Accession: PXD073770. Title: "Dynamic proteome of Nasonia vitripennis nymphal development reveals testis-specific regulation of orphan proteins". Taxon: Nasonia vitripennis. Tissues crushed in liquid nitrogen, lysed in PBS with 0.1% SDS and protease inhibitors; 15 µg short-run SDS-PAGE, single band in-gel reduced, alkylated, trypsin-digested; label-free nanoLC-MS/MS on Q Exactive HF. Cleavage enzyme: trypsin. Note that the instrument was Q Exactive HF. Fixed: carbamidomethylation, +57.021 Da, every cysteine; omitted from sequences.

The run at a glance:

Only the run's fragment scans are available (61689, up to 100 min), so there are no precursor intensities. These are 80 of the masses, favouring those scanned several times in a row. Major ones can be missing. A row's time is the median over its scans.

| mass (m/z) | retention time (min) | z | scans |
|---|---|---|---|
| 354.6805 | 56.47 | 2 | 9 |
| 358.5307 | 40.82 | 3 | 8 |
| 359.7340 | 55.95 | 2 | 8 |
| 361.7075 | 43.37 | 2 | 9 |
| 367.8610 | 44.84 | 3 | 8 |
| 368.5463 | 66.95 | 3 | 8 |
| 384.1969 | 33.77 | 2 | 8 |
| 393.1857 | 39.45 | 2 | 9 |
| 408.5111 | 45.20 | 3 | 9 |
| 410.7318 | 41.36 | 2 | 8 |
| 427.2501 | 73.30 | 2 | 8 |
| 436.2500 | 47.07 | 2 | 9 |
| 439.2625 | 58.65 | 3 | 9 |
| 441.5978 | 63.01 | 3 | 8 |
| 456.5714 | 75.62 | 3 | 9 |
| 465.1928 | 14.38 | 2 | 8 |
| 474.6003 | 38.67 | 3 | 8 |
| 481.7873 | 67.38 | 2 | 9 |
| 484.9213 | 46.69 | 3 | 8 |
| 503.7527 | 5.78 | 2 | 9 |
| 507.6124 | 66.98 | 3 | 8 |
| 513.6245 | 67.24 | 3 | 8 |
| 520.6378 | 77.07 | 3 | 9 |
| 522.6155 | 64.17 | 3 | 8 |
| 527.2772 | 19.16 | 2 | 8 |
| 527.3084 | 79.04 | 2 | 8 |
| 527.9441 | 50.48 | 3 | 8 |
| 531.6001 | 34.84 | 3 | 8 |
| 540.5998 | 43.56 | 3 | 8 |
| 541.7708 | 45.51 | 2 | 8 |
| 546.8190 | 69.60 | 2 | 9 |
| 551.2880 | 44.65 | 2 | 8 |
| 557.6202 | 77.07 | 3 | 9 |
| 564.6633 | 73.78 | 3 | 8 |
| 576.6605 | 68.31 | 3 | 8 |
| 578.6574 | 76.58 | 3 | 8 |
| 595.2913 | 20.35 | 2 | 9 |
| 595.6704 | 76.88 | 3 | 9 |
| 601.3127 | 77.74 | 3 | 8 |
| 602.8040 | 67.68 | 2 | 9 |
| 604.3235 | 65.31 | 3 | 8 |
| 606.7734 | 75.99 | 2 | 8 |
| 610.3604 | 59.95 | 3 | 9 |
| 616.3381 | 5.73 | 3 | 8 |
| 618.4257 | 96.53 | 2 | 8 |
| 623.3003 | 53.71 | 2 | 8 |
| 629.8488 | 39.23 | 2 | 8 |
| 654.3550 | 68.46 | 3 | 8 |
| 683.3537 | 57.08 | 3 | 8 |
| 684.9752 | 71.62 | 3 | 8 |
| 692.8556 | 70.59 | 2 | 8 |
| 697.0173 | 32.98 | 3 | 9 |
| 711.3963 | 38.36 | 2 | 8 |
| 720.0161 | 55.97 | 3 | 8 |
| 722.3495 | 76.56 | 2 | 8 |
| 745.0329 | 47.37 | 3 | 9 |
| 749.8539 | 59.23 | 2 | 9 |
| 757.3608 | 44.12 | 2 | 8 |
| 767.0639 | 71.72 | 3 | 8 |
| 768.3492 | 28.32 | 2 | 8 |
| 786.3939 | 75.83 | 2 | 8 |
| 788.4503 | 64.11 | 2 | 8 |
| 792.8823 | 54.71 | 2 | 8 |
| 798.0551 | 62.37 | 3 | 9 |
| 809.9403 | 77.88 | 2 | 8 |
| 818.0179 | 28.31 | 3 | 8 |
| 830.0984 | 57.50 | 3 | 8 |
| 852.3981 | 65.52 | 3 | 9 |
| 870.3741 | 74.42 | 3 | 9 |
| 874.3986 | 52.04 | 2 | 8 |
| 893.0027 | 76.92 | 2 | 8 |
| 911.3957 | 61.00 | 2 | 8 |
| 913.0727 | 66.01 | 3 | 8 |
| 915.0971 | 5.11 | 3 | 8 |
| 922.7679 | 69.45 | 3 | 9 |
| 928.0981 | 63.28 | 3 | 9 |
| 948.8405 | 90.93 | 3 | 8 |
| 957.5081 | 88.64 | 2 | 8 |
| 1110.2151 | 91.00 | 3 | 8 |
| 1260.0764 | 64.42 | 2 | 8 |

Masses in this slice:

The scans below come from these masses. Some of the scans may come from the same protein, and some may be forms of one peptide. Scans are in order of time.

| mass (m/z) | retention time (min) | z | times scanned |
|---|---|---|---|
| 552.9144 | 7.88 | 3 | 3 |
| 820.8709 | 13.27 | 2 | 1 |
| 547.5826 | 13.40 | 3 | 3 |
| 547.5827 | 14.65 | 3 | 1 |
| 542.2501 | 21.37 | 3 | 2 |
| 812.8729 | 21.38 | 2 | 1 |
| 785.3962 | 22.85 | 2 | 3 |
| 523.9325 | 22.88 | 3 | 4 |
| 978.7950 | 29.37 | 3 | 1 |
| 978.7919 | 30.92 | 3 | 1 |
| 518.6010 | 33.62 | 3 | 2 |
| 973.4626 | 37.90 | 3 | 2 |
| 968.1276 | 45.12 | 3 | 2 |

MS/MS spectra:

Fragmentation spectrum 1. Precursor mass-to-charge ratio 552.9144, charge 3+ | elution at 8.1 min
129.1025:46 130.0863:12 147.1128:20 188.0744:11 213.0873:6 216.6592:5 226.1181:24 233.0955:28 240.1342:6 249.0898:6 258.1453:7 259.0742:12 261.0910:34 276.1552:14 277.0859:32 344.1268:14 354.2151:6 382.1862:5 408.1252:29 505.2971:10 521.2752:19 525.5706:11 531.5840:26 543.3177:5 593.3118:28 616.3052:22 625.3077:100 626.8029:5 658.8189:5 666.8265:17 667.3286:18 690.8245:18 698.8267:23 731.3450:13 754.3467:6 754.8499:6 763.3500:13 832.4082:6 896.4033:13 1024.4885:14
Best candidate: MEM[Oxidation]PQKDEM[Oxidation]TKEK
Confidence: favoured
Alternative assignments: M[Oxidation]EMPQKDEM[Oxidation]TKEK, outside chance
Explained peaks for the leading candidate:
129.1025 46 y1-H2O
130.0863 12 y1-NH3
147.1128 20 y1
188.0744 11 unknown
213.0873 6 unknown
216.6592 5 unknown
226.1181 24 internal-PQ
233.0955 28 a2
240.1342 6 unknown
249.0898 6 internal-M[Oxidation]T
258.1453 7 y2-H2O
259.0742 12 internal-EM[Oxidation]-H2O
261.0910 34 b2
276.1552 14 y2
277.0859 32 internal-EM[Oxidation]
344.1268 14 b3-CH4SO
354.2151 6 internal-PQK
382.1862 5 y6-H2O 2+
408.1252 29 b3
505.2971 10 y4
521.2752 19 unknown
525.5706 11 unknown
531.5840 26 precursor-CH4SO 3+
543.3177 5 unknown
593.3118 28 y10-CH4SO 2+
616.3052 22 y10-H2O 2+
625.3077 100 y10 2+
626.8029 5 unknown
658.8189 5 unknown
666.8265 17 y11-CH4SO 2+
667.3286 18 y11-CH4SO 2+ isotope
690.8245 18 unknown
698.8267 23 y11 2+
731.3450 13 y12-CH4SO 2+
754.3467 6 y12-H2O 2+
754.8499 6 y12-H2O 2+ isotope
763.3500 13 y12 2+
832.4082 6 y7-CH4SO
896.4033 13 y7
1024.4885 14 y8

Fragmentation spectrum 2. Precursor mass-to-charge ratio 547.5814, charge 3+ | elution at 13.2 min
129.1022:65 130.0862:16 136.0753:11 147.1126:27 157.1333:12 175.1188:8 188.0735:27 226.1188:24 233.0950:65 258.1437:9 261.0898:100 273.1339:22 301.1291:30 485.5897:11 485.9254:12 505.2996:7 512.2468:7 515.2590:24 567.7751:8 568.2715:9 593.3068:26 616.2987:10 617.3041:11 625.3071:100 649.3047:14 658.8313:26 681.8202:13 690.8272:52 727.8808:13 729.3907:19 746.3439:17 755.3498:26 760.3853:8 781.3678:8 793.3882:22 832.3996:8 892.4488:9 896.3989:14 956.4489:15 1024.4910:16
Best candidate: MEMPQKDEM[Oxidation]TKEK
Confidence: secure
Explained peaks:
129.1022 65 y1-H2O
130.0862 16 y1-NH3
136.0753 11 unknown
147.1126 27 y1
157.1333 12 unknown
175.1188 8 unknown
188.0735 27 unknown
226.1188 24 internal-PQ
233.0950 65 a2
258.1437 9 y2-H2O
261.0898 100 b2
273.1339 22 unknown
301.1291 30 unknown
485.5897 11 unknown
485.9254 12 unknown
505.2996 7 y4
512.2468 7 unknown
515.2590 24 unknown
567.7751 8 y9-H2O 2+
568.2715 9 y9-NH3 2+
593.3068 26 y10-CH4SO 2+
616.2987 10 y10-H2O 2+
617.3041 11 unknown
625.3071 100 y10 2+
649.3047 14 unknown
658.8313 26 y11-CH4SO 2+
681.8202 13 y11-H2O 2+
690.8272 52 y11 2+
727.8808 13 unknown
729.3907 19 unknown
746.3439 17 y12-H2O 2+
755.3498 26 y12 2+
760.3853 8 unknown
781.3678 8 y6
793.3882 22 unknown
832.3996 8 y7-CH4SO
892.4488 9 unknown
896.3989 14 y7
956.4489 15 unknown
1024.4910 16 y8

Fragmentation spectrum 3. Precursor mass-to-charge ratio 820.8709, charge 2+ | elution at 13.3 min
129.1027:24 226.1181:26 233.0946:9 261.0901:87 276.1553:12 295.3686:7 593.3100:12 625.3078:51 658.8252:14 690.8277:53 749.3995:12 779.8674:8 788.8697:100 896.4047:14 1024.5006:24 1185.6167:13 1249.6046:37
The same neutral mass as scan 2, at another charge and at about the same time. The peaks in common include scan 2's b2, y7, y8, y10 2+ and y11 2+.
Best candidate: MEMPQKDEM[Oxidation]TKEK
Confidence: probable
Explained peaks:
129.1027 24 y1-H2O
226.1181 26 internal-PQ
233.0946 9 a2
261.0901 87 b2
276.1553 12 y2
295.3686 7 unknown
593.3100 12 y10-CH4SO 2+
625.3078 51 y10 2+
658.8252 14 y11-CH4SO 2+
690.8277 53 y11 2+
749.3995 12 unknown
779.8674 8 unknown
788.8697 100 precursor-CH4SO 2+
896.4047 14 y7
1024.5006 24 y8
1185.6167 13 y10-CH4SO
1249.6046 37 y10

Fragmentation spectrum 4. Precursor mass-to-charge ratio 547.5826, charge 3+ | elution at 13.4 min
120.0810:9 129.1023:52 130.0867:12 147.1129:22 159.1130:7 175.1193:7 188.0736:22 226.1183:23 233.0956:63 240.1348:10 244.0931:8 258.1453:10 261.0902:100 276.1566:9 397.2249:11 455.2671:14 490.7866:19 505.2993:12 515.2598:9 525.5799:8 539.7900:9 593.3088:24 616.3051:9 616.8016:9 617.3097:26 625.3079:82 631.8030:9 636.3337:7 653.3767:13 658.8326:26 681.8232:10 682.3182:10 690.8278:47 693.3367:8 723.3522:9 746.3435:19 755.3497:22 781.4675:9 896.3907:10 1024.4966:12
Same neutral mass as scan 3, in a different charge state and at about the same time. Shared peaks include that scan's b2, y2, y8, y10 2+ and y11 2+.
Best candidate: MEMPQKDEM[Oxidation]TKEK
Confidence: secure
Explained peaks:
120.0810 9 unknown
129.1023 52 y1-H2O
130.0867 12 y1-NH3
147.1129 22 y1
159.1130 7 unknown
175.1193 7 unknown
188.0736 22 unknown
226.1183 23 internal-PQ
233.0956 63 a2
240.1348 10 unknown
244.0931 8 unknown
258.1453 10 y2-H2O
261.0902 100 b2
276.1566 9 y2
397.2249 11 unknown
455.2671 14 unknown
490.7866 19 unknown
505.2993 12 y4
515.2598 9 unknown
525.5799 8 unknown
539.7900 9 unknown
593.3088 24 y10-CH4SO 2+
616.3051 9 y10-H2O 2+
616.8016 9 y10-H2O 2+ isotope
617.3097 26 unknown
625.3079 82 y10 2+
631.8030 9 unknown
636.3337 7 unknown
653.3767 13 unknown
658.8326 26 y11-CH4SO 2+
681.8232 10 y11-H2O 2+
682.3182 10 y11-NH3 2+
690.8278 47 y11 2+
693.3367 8 unknown
723.3522 9 y12-CH4SO 2+
746.3435 19 y12-H2O 2+
755.3497 22 y12 2+
781.4675 9 unknown
896.3907 10 unknown
1024.4966 12 y8

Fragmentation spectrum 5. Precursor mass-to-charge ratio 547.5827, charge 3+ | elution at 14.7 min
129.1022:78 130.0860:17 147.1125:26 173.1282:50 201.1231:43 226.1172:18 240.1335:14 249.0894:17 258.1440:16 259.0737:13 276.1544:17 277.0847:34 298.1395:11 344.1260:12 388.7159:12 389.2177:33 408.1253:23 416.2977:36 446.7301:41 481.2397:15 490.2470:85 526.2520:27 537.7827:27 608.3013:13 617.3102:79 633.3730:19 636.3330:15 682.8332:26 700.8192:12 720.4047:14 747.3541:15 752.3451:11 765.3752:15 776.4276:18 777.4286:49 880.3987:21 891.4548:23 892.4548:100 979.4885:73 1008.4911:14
Best candidate: M[Oxidation]EMPQKDEMTKEK
Confidence: secure
Explained peaks:
129.1022 78 y1-H2O
130.0860 17 y1-NH3
147.1125 26 y1
173.1282 50 unknown
201.1231 43 unknown
226.1172 18 unknown
240.1335 14 unknown
249.0894 17 a2
258.1440 16 y2-H2O
259.0737 13 b2-H2O
276.1544 17 y2
277.0847 34 b2
298.1395 11 unknown
344.1260 12 b3-CH4SO
388.7159 12 unknown
389.2177 33 unknown
408.1253 23 b3
416.2977 36 unknown
446.7301 41 unknown
481.2397 15 unknown
490.2470 85 unknown
526.2520 27 precursor-CH4SO 3+
537.7827 27 unknown
608.3013 13 y10-H2O 2+
617.3102 79 y10 2+
633.3730 19 unknown
636.3330 15 y5
682.8332 26 y11 2+
700.8192 12 unknown
720.4047 14 unknown
747.3541 15 y12 2+
752.3451 11 unknown
765.3752 15 y6
776.4276 18 unknown
777.4286 49 unknown
880.3987 21 y7
891.4548 23 unknown
892.4548 100 unknown
979.4885 73 unknown
1008.4911 14 y8

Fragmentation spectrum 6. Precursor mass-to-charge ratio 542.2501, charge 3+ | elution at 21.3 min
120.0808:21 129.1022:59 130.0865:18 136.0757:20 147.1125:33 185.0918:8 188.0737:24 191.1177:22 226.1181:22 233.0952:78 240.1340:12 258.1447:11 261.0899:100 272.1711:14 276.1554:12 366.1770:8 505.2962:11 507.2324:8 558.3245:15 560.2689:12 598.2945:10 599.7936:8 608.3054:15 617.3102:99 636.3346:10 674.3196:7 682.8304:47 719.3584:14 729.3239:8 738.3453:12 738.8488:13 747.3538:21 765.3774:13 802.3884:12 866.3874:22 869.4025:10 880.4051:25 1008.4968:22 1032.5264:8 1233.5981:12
Compared with scan 2, the neutral mass is about 15.99 Da lighter. Recurring here: that scan's b2, y1 and y4. Shifted by that mass, divided by the ion's charge: scan 2's y6 to 765.3774, y7 to 880.4051, y8 to 1008.4968, y10 2+ to 617.3102, y11 2+ to 682.8304.
Best candidate: MEMPQKDEMTKEK
Confidence: secure
Explained peaks:
120.0808 21 unknown
129.1022 59 y1-H2O
130.0865 18 y1-NH3
136.0757 20 unknown
147.1125 33 y1
185.0918 8 unknown
188.0737 24 unknown
191.1177 22 unknown
226.1181 22 internal-PQ
233.0952 78 a2
240.1340 12 unknown
258.1447 11 y2-H2O
261.0899 100 b2
272.1711 14 unknown
276.1554 12 y2
366.1770 8 unknown
505.2962 11 y4
507.2324 8 unknown
558.3245 15 unknown
560.2689 12 y9-NH3 2+
598.2945 10 unknown
599.7936 8 unknown
608.3054 15 y10-H2O 2+
617.3102 99 y10 2+
636.3346 10 y5
674.3196 7 y11-NH3 2+
682.8304 47 y11 2+
719.3584 14 unknown
729.3239 8 internal-PQKDEM
738.3453 12 y12-H2O 2+
738.8488 13 y12-H2O 2+ isotope
747.3538 21 y12 2+
765.3774 13 y6
802.3884 12 unknown
866.3874 22 unknown
869.4025 10 unknown
880.4051 25 y7
1008.4968 22 y8
1032.5264 8 unknown
1233.5981 12 y10

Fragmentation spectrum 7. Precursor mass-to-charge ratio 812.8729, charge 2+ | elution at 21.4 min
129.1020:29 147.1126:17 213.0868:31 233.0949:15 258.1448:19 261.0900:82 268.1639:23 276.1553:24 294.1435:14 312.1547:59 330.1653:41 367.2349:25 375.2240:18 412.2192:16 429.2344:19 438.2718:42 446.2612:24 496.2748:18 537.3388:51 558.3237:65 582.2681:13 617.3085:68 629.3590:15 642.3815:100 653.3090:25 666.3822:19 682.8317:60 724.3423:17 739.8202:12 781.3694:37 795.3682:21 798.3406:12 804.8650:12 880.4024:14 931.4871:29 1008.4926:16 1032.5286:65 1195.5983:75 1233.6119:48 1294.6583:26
Same neutral mass as scan 6, in a different charge state and at about the same time. Shared peaks include scan 6's b2, y1, y2, y7, y8, y10, y10 2+ and y11 2+.
Best candidate: MEMPQKDEMTKEK
Confidence: secure
Explained peaks:
129.1020 29 y1-H2O
147.1126 17 y1
213.0868 31 unknown
233.0949 15 a2
258.1448 19 y2-H2O
261.0900 82 b2
268.1639 23 unknown
276.1553 24 y2
294.1435 14 unknown
312.1547 59 unknown
330.1653 41 unknown
367.2349 25 unknown
375.2240 18 unknown
412.2192 16 unknown
429.2344 19 unknown
438.2718 42 unknown
446.2612 24 unknown
496.2748 18 unknown
537.3388 51 unknown
558.3237 65 unknown
582.2681 13 unknown
617.3085 68 y10 2+
629.3590 15 unknown
642.3815 100 unknown
653.3090 25 unknown
666.3822 19 unknown
682.8317 60 y11 2+
724.3423 17 unknown
739.8202 12 b12 2+
781.3694 37 unknown
795.3682 21 unknown
798.3406 12 unknown
804.8650 12 unknown
880.4024 14 y7
931.4871 29 unknown
1008.4926 16 y8
1032.5286 65 unknown
1195.5983 75 unknown
1233.6119 48 y10
1294.6583 26 unknown

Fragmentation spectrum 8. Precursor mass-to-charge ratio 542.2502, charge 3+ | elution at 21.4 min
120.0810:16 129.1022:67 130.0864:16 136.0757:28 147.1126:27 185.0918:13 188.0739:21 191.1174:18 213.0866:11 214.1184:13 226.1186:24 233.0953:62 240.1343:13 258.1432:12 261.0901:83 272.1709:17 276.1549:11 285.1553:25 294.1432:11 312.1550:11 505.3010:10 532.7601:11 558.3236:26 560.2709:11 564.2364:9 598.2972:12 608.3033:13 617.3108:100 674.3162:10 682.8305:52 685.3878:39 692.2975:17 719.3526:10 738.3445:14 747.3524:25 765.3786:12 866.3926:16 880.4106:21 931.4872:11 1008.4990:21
Same precursor as scan 6 and at about the same time. The peaks in common include that scan's y2, y4, y6, y7, y8, y10 2+, y11 2+ and y12 2+.
Best candidate: MEMPQKDEMTKEK
Confidence: secure
Explained peaks:
120.0810 16 unknown
129.1022 67 y1-H2O
130.0864 16 y1-NH3
136.0757 28 unknown
147.1126 27 y1
185.0918 13 unknown
188.0739 21 unknown
191.1174 18 unknown
213.0866 11 unknown
214.1184 13 unknown
226.1186 24 internal-PQ
233.0953 62 a2
240.1343 13 unknown
258.1432 12 y2-H2O
261.0901 83 b2
272.1709 17 unknown
276.1549 11 y2
285.1553 25 unknown
294.1432 11 unknown
312.1550 11 unknown
505.3010 10 y4
532.7601 11 unknown
558.3236 26 unknown
560.2709 11 y9-NH3 2+
564.2364 9 unknown
598.2972 12 unknown
608.3033 13 y10-H2O 2+
617.3108 100 y10 2+
674.3162 10 y11-NH3 2+
682.8305 52 y11 2+
685.3878 39 unknown
692.2975 17 unknown
719.3526 10 unknown
738.3445 14 y12-H2O 2+
747.3524 25 y12 2+
765.3786 12 y6
866.3926 16 unknown
880.4106 21 y7
931.4872 11 unknown
1008.4990 21 y8

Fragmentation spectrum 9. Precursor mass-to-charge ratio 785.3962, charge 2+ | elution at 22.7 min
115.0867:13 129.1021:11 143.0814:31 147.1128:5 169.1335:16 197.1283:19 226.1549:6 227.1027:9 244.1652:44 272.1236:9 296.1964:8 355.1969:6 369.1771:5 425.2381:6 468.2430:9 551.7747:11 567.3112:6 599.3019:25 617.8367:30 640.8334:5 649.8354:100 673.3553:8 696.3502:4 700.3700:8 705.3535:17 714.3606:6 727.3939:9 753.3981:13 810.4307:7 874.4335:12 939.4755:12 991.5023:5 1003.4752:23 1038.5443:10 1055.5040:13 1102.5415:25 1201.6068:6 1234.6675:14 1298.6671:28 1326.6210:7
Best candidate: AAEPVVEM[Oxidation]KPEEPK
Confidence: secure
Explained peaks:
115.0867 13 a2
129.1021 11 y1-H2O
143.0814 31 b2
147.1128 5 y1
169.1335 16 internal-PV-CO
197.1283 19 internal-PV
226.1549 6 y2-H2O
227.1027 9 internal-EP
244.1652 44 y2
272.1236 9 b3
296.1964 8 internal-PVV
355.1969 6 y3-H2O
369.1771 5 b4
425.2381 6 internal-EPVV
468.2430 9 b5
551.7747 11 y9 2+
567.3112 6 b6
599.3019 25 y5
617.8367 30 y11-CH4SO 2+
640.8334 5 y11-H2O 2+
649.8354 100 y11 2+
673.3553 8 unknown
696.3502 4 b7
700.3700 8 internal-PVVEM[Oxidation]K
705.3535 17 y12-H2O 2+
714.3606 6 y12 2+
727.3939 9 y6
753.3981 13 precursor-CH4SO 2+
810.4307 7 y7-CH4SO
874.4335 12 y7
939.4755 12 y8-CH4SO
991.5023 5 unknown
1003.4752 23 y8
1038.5443 10 y9-CH4SO
1055.5040 13 unknown
1102.5415 25 y9
1201.6068 6 y10
1234.6675 14 y11-CH4SO
1298.6671 28 y11
1326.6210 7 b12

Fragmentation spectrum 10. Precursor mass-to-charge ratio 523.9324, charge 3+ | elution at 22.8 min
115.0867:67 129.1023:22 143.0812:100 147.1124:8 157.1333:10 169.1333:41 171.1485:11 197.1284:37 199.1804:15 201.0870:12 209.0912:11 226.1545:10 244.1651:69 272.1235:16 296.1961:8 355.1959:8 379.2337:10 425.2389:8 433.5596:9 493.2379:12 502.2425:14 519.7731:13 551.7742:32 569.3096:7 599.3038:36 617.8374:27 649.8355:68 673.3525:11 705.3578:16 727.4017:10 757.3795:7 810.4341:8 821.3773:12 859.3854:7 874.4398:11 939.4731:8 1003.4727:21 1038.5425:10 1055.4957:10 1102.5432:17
The same neutral mass as scan 9, in a different charge state and at about the same time. Shared peaks include that scan's y2, y5, y6, y7, y8, y9, y9 2+ and y11 2+.
Best candidate: AAEPVVEM[Oxidation]KPEEPK
Confidence: secure
Explained peaks:
115.0867 67 a2
129.1023 22 y1-H2O
143.0812 100 b2
147.1124 8 y1
157.1333 10 unknown
169.1333 41 internal-PV-CO
171.1485 11 unknown
197.1284 37 internal-PV
199.1804 15 unknown
201.0870 12 internal-AE
209.0912 11 unknown
226.1545 10 y2-H2O
244.1651 69 y2
272.1235 16 b3
296.1961 8 internal-PVV
355.1959 8 y3-H2O
379.2337 10 unknown
425.2389 8 internal-EPVV
433.5596 9 y11 3+
493.2379 12 y8-H2O 2+
502.2425 14 unknown
519.7731 13 y9-CH4SO 2+
551.7742 32 y9 2+
569.3096 7 unknown
599.3038 36 y5
617.8374 27 y11-CH4SO 2+
649.8355 68 y11 2+
673.3525 11 unknown
705.3578 16 y12-H2O 2+
727.4017 10 y6
757.3795 7 unknown
810.4341 8 y7-CH4SO
821.3773 12 unknown
859.3854 7 unknown
874.4398 11 y7
939.4731 8 y8-CH4SO
1003.4727 21 y8
1038.5425 10 y9-CH4SO
1055.4957 10 unknown
1102.5432 17 y9

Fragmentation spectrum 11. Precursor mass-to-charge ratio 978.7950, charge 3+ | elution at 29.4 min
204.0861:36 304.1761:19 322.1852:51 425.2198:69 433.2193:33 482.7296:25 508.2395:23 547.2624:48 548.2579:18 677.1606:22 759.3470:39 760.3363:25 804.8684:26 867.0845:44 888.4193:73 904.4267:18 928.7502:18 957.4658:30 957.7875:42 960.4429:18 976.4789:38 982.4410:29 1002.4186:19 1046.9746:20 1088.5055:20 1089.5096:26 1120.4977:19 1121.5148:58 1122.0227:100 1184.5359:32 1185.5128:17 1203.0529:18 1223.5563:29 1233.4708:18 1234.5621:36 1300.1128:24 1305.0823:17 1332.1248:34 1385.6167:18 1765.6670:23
Best candidate: AAEPVVEM[Oxidation]KPEEPKM[Oxidation]EMPQKDEMTK
Confidence: uncertain
Alternative assignments: AAEPVVEM[Oxidation]KPEEPKMEM[Oxidation]PQKDEMTK, uncertain
Explained peaks for the leading candidate:
204.0861 36 unknown
304.1761 19 unknown
322.1852 51 unknown
425.2198 69 unknown
433.2193 33 unknown
482.7296 25 unknown
508.2395 23 y4
547.2624 48 unknown
548.2579 18 unknown
677.1606 22 unknown
759.3470 39 unknown
760.3363 25 unknown
804.8684 26 y13 2+
867.0845 44 unknown
888.4193 73 y22 3+
904.4267 18 unknown
928.7502 18 unknown
957.4658 30 unknown
957.7875 42 unknown
960.4429 18 unknown
976.4789 38 y8
982.4410 29 y16 2+
1002.4186 19 unknown
1046.9746 20 unknown
1088.5055 20 unknown
1089.5096 26 y9-H2O
1120.4977 19 unknown
1121.5148 58 unknown
1122.0227 100 unknown
1184.5359 32 y19 2+
1185.5128 17 unknown
1203.0529 18 unknown
1223.5563 29 unknown
1233.4708 18 unknown
1234.5621 36 unknown
1300.1128 24 unknown
1305.0823 17 unknown
1332.1248 34 y22 2+
1385.6167 18 b24-H2O 2+
1765.6670 23 unknown

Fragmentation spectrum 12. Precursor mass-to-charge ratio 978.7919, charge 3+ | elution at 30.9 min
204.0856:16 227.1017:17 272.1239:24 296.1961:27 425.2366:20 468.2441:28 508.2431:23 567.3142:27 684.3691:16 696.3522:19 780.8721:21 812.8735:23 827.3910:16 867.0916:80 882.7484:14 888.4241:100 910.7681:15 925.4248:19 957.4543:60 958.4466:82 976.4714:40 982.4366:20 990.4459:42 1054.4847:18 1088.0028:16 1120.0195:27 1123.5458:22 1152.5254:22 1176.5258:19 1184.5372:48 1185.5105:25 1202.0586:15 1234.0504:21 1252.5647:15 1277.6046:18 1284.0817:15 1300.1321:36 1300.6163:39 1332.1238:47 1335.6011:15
Relative to scan 9, this peptide measures about 1364.58 Da heavier. The peaks in common include that scan's b3, b5, b6 and b7. Moved by the same mass, divided by the ion's charge: scan 9's y9 2+ to 1234.0504 (y20 2+ here), y11 2+ to 1332.1238 (y22 2+ here).
Best candidate: AAEPVVEMKPEEPKM[Oxidation]EM[Oxidation]PQKDEMTK
Confidence: probable
Explained peaks:
204.0856 16 unknown
227.1017 17 unknown
272.1239 24 b3
296.1961 27 internal-PVV
425.2366 20 internal-EPVV
468.2441 28 b5
508.2431 23 y4
567.3142 27 b6
684.3691 16 unknown
696.3522 19 b7
780.8721 21 y13-CH4SO 2+
812.8735 23 y13 2+
827.3910 16 b8
867.0916 80 unknown
882.7484 14 unknown
888.4241 100 y22 3+
910.7681 15 unknown
925.4248 19 unknown
957.4543 60 precursor-CH4SO 3+
958.4466 82 y16-CH4SO 2+
976.4714 40 y8
982.4366 20 unknown
990.4459 42 y16 2+
1054.4847 18 y17 2+
1088.0028 16 y18-CH4SO 2+
1120.0195 27 y18 2+
1123.5458 22 unknown
1152.5254 22 y19-CH4SO 2+
1176.5258 19 unknown
1184.5372 48 y19 2+
1185.5105 25 unknown
1202.0586 15 y20-CH4SO 2+
1234.0504 21 y20 2+
1252.5647 15 y10
1277.6046 18 unknown
1284.0817 15 unknown
1300.1321 36 y22-CH4SO 2+
1300.6163 39 unknown
1332.1238 47 y22 2+
1335.6011 15 b23-NH3 2+

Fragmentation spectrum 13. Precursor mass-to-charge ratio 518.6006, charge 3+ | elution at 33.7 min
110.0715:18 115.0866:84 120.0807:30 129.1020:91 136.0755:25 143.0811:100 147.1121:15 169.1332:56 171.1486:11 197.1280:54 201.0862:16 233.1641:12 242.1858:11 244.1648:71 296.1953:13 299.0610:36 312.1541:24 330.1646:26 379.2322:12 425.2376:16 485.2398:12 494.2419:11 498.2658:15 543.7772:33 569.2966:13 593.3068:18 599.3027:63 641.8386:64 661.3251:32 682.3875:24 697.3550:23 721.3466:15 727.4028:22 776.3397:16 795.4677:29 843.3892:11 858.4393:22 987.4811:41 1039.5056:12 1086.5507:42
Compared with scan 10, the neutral mass is about 16.00 Da lighter. Recurring here: that scan's b2, y1, y2, y5 and y6. Moved by the same mass, divided by the ion's charge: scan 10's y7 to 858.4393, y8 to 987.4811, y9 to 1086.5507, y9 2+ to 543.7772, y11 2+ to 641.8386.
Best candidate: AAEPVVEMKPEEPK
Confidence: secure
Explained peaks:
110.0715 18 unknown
115.0866 84 a2
120.0807 30 unknown
129.1020 91 y1-H2O
136.0755 25 unknown
143.0811 100 b2
147.1121 15 y1
169.1332 56 internal-PV-CO
171.1486 11 unknown
197.1280 54 internal-PV
201.0862 16 internal-AE
233.1641 12 unknown
242.1858 11 unknown
244.1648 71 y2
296.1953 13 internal-PVV
299.0610 36 unknown
312.1541 24 unknown
330.1646 26 unknown
379.2322 12 unknown
425.2376 16 internal-EPVV
485.2398 12 y8-H2O 2+
494.2419 11 y8 2+
498.2658 15 unknown
543.7772 33 y9 2+
569.2966 13 unknown
593.3068 18 y10 2+
599.3027 63 y5
641.8386 64 y11 2+
661.3251 32 unknown
682.3875 24 unknown
697.3550 23 y12-H2O 2+
721.3466 15 unknown
727.4028 22 y6
776.3397 16 unknown
795.4677 29 unknown
843.3892 11 unknown
858.4393 22 y7
987.4811 41 y8
1039.5056 12 unknown
1086.5507 42 y9

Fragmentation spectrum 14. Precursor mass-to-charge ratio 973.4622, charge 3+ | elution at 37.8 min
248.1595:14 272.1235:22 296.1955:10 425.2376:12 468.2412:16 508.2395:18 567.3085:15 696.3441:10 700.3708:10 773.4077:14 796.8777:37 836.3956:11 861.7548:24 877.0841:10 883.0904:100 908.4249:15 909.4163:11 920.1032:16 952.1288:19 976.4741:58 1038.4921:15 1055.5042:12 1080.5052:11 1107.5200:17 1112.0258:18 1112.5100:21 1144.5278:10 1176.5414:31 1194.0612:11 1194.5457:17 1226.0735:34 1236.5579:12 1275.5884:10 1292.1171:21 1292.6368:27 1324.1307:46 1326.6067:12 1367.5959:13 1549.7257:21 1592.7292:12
Compared with scan 12, the neutral mass is about 15.99 Da lighter. Recurring here: scan 12's b3, b5, b6, b7, y4 and y8. Moved by the same mass, divided by the ion's charge: scan 12's y10 to 1236.5579, y18 2+ to 1112.0258, y19 2+ to 1176.5414, y20 2+ to 1226.0735, y22 2+ to 1324.1307.
Best candidate: AAEPVVEM[Oxidation]KPEEPKMEMPQKDEMTK
Confidence: secure
Explained peaks:
248.1595 14 y2
272.1235 22 b3
296.1955 10 internal-PVV
425.2376 12 internal-EPVV
468.2412 16 b5
508.2395 18 y4
567.3085 15 b6
696.3441 10 b7
700.3708 10 internal-PVVEM[Oxidation]K
773.4077 14 unknown
796.8777 37 y13 2+
836.3956 11 unknown
861.7548 24 unknown
877.0841 10 unknown
883.0904 100 y22 3+
908.4249 15 unknown
909.4163 11 unknown
920.1032 16 unknown
952.1288 19 precursor-CH4SO 3+
976.4741 58 y8
1038.4921 15 y17 2+
1055.5042 12 unknown
1080.5052 11 unknown
1107.5200 17 y9
1112.0258 18 y18 2+
1112.5100 21 unknown
1144.5278 10 y19-CH4SO 2+
1176.5414 31 y19 2+
1194.0612 11 y20-CH4SO 2+
1194.5457 17 unknown
1226.0735 34 y20 2+
1236.5579 12 y10
1275.5884 10 y21 2+
1292.1171 21 y22-CH4SO 2+
1292.6368 27 unknown
1324.1307 46 y22 2+
1326.6067 12 b12
1367.5959 13 y11
1549.7257 21 unknown
1592.7292 12 y13

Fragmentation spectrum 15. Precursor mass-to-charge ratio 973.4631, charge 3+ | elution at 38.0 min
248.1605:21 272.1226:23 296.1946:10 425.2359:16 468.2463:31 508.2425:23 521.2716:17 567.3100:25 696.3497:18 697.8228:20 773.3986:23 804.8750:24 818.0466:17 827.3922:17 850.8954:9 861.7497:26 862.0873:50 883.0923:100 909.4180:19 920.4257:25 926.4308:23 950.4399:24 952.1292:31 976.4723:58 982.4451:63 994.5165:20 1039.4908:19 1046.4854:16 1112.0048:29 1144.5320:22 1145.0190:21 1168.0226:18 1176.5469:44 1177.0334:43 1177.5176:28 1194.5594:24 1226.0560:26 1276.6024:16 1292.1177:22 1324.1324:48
Best candidate: AAEPVVEMKPEEPKM[Oxidation]EMPQKDEMTK
Confidence: uncertain
Alternative assignments: AAEPVVEMKPEEPKMEM[Oxidation]PQKDEMTK, uncertain
Explained peaks for the leading candidate:
248.1605 21 y2
272.1226 23 b3
296.1946 10 internal-PVV
425.2359 16 internal-EPVV
468.2463 31 b5
508.2425 23 y4
521.2716 17 unknown
567.3100 25 b6
696.3497 18 b7
697.8228 20 unknown
773.3986 23 unknown
804.8750 24 y13 2+
818.0466 17 unknown
827.3922 17 b8
850.8954 9 unknown
861.7497 26 unknown
862.0873 50 unknown
883.0923 100 unknown
909.4180 19 unknown
920.4257 25 unknown
926.4308 23 unknown
950.4399 24 y16-CH4SO 2+
952.1292 31 precursor-CH4SO 3+
976.4723 58 y8
982.4451 63 y16 2+
994.5165 20 unknown
1039.4908 19 unknown
1046.4854 16 y17 2+
1112.0048 29 y18 2+
1144.5320 22 y19-CH4SO 2+
1145.0190 21 unknown
1168.0226 18 y19-NH3 2+
1176.5469 44 y19 2+
1177.0334 43 unknown
1177.5176 28 unknown
1194.5594 24 unknown
1226.0560 26 y20 2+
1276.6024 16 unknown
1292.1177 22 y22-CH4SO 2+
1324.1324 48 y22 2+

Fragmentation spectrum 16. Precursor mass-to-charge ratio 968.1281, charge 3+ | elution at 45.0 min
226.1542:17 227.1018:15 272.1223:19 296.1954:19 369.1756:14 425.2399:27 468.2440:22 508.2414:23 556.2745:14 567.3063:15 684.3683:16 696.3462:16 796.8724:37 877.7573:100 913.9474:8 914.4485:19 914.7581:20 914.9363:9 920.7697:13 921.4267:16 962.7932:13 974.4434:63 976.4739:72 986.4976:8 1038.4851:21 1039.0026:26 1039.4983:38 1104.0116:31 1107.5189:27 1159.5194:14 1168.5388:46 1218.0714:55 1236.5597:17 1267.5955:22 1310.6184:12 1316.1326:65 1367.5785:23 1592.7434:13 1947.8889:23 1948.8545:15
Relative to scan 14, the neutral mass is about 16.00 Da lighter. The peaks in common include scan 14's y4, y8, y9, y10, y11, y13, y13 2+ and y17 2+. Moved by the same mass, divided by the ion's charge: that scan's b12 to 1310.6184, y18 2+ to 1104.0116, y19 2+ to 1168.5388, y20 2+ to 1218.0714, y21 2+ to 1267.5955.
Best candidate: AAEPVVEMKPEEPKMEMPQKDEMTK
Confidence: secure
Explained peaks:
226.1542 17 internal-KP
227.1018 15 internal-EP
272.1223 19 b3
296.1954 19 internal-PVV
369.1756 14 b4
425.2399 27 internal-EPVV
468.2440 22 b5
508.2414 23 y4
556.2745 14 internal-PVVEM
567.3063 15 b6
684.3683 16 internal-PVVEMK
696.3462 16 b7
796.8724 37 y13 2+
877.7573 100 y22 3+
913.9474 8 unknown
914.4485 19 unknown
914.7581 20 unknown
914.9363 9 unknown
920.7697 13 y23 3+
921.4267 16 unknown
962.7932 13 unknown
974.4434 63 y16 2+
976.4739 72 y8
986.4976 8 unknown
1038.4851 21 y17 2+
1039.0026 26 unknown
1039.4983 38 unknown
1104.0116 31 y18 2+
1107.5189 27 y9
1159.5194 14 y19-H2O 2+
1168.5388 46 y19 2+
1218.0714 55 y20 2+
1236.5597 17 y10
1267.5955 22 y21 2+
1310.6184 12 b12
1316.1326 65 y22 2+
1367.5785 23 y11
1592.7434 13 y13
1947.8889 23 y16
1948.8545 15 unknown

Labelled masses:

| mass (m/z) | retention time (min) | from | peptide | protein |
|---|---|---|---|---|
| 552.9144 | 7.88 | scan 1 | MEM[Oxidation]PQKDEM[Oxidation]TKEK (site uncertain) | Uncharacterized protein (A0A7M7IMA8) |
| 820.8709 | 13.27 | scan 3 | MEMPQKDEM[Oxidation]TKEK | Uncharacterized protein (A0A7M7IMA8) |
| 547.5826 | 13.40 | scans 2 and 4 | MEMPQKDEM[Oxidation]TKEK | Uncharacterized protein (A0A7M7IMA8) |
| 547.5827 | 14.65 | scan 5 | M[Oxidation]EMPQKDEMTKEK | Uncharacterized protein (A0A7M7IMA8) |
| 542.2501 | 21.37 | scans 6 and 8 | MEMPQKDEMTKEK | Uncharacterized protein (A0A7M7IMA8) |
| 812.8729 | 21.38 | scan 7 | MEMPQKDEMTKEK | Uncharacterized protein (A0A7M7IMA8) |
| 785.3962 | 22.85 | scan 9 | AAEPVVEM[Oxidation]KPEEPK | Uncharacterized protein (A0A7M7IMA8) |
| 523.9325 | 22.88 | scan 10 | AAEPVVEM[Oxidation]KPEEPK | Uncharacterized protein (A0A7M7IMA8) |
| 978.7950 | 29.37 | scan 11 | AAEPVVEM[Oxidation]KPEEPKM[Oxidation]EMPQKDEMTK (site uncertain) | Uncharacterized protein (A0A7M7IMA8) |
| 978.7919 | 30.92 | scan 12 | AAEPVVEMKPEEPKM[Oxidation]EM[Oxidation]PQKDEMTK | Uncharacterized protein (A0A7M7IMA8) |
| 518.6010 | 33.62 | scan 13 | AAEPVVEMKPEEPK | Uncharacterized protein (A0A7M7IMA8) |
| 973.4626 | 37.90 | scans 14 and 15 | AAEPVVEM[Oxidation]KPEEPKMEMPQKDEMTK | Uncharacterized protein (A0A7M7IMA8) |
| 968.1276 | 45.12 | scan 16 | AAEPVVEMKPEEPKMEMPQKDEMTK | Uncharacterized protein (A0A7M7IMA8) |

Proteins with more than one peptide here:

- Scans 1, 2, 3, 4, 5, 6, 7, 8, 9, 10, 11, 12, 13, 14, 15 and 16: 3 peptides of Uncharacterized protein (A0A7M7IMA8). These scans cover residues 427-453 of its 524 residues.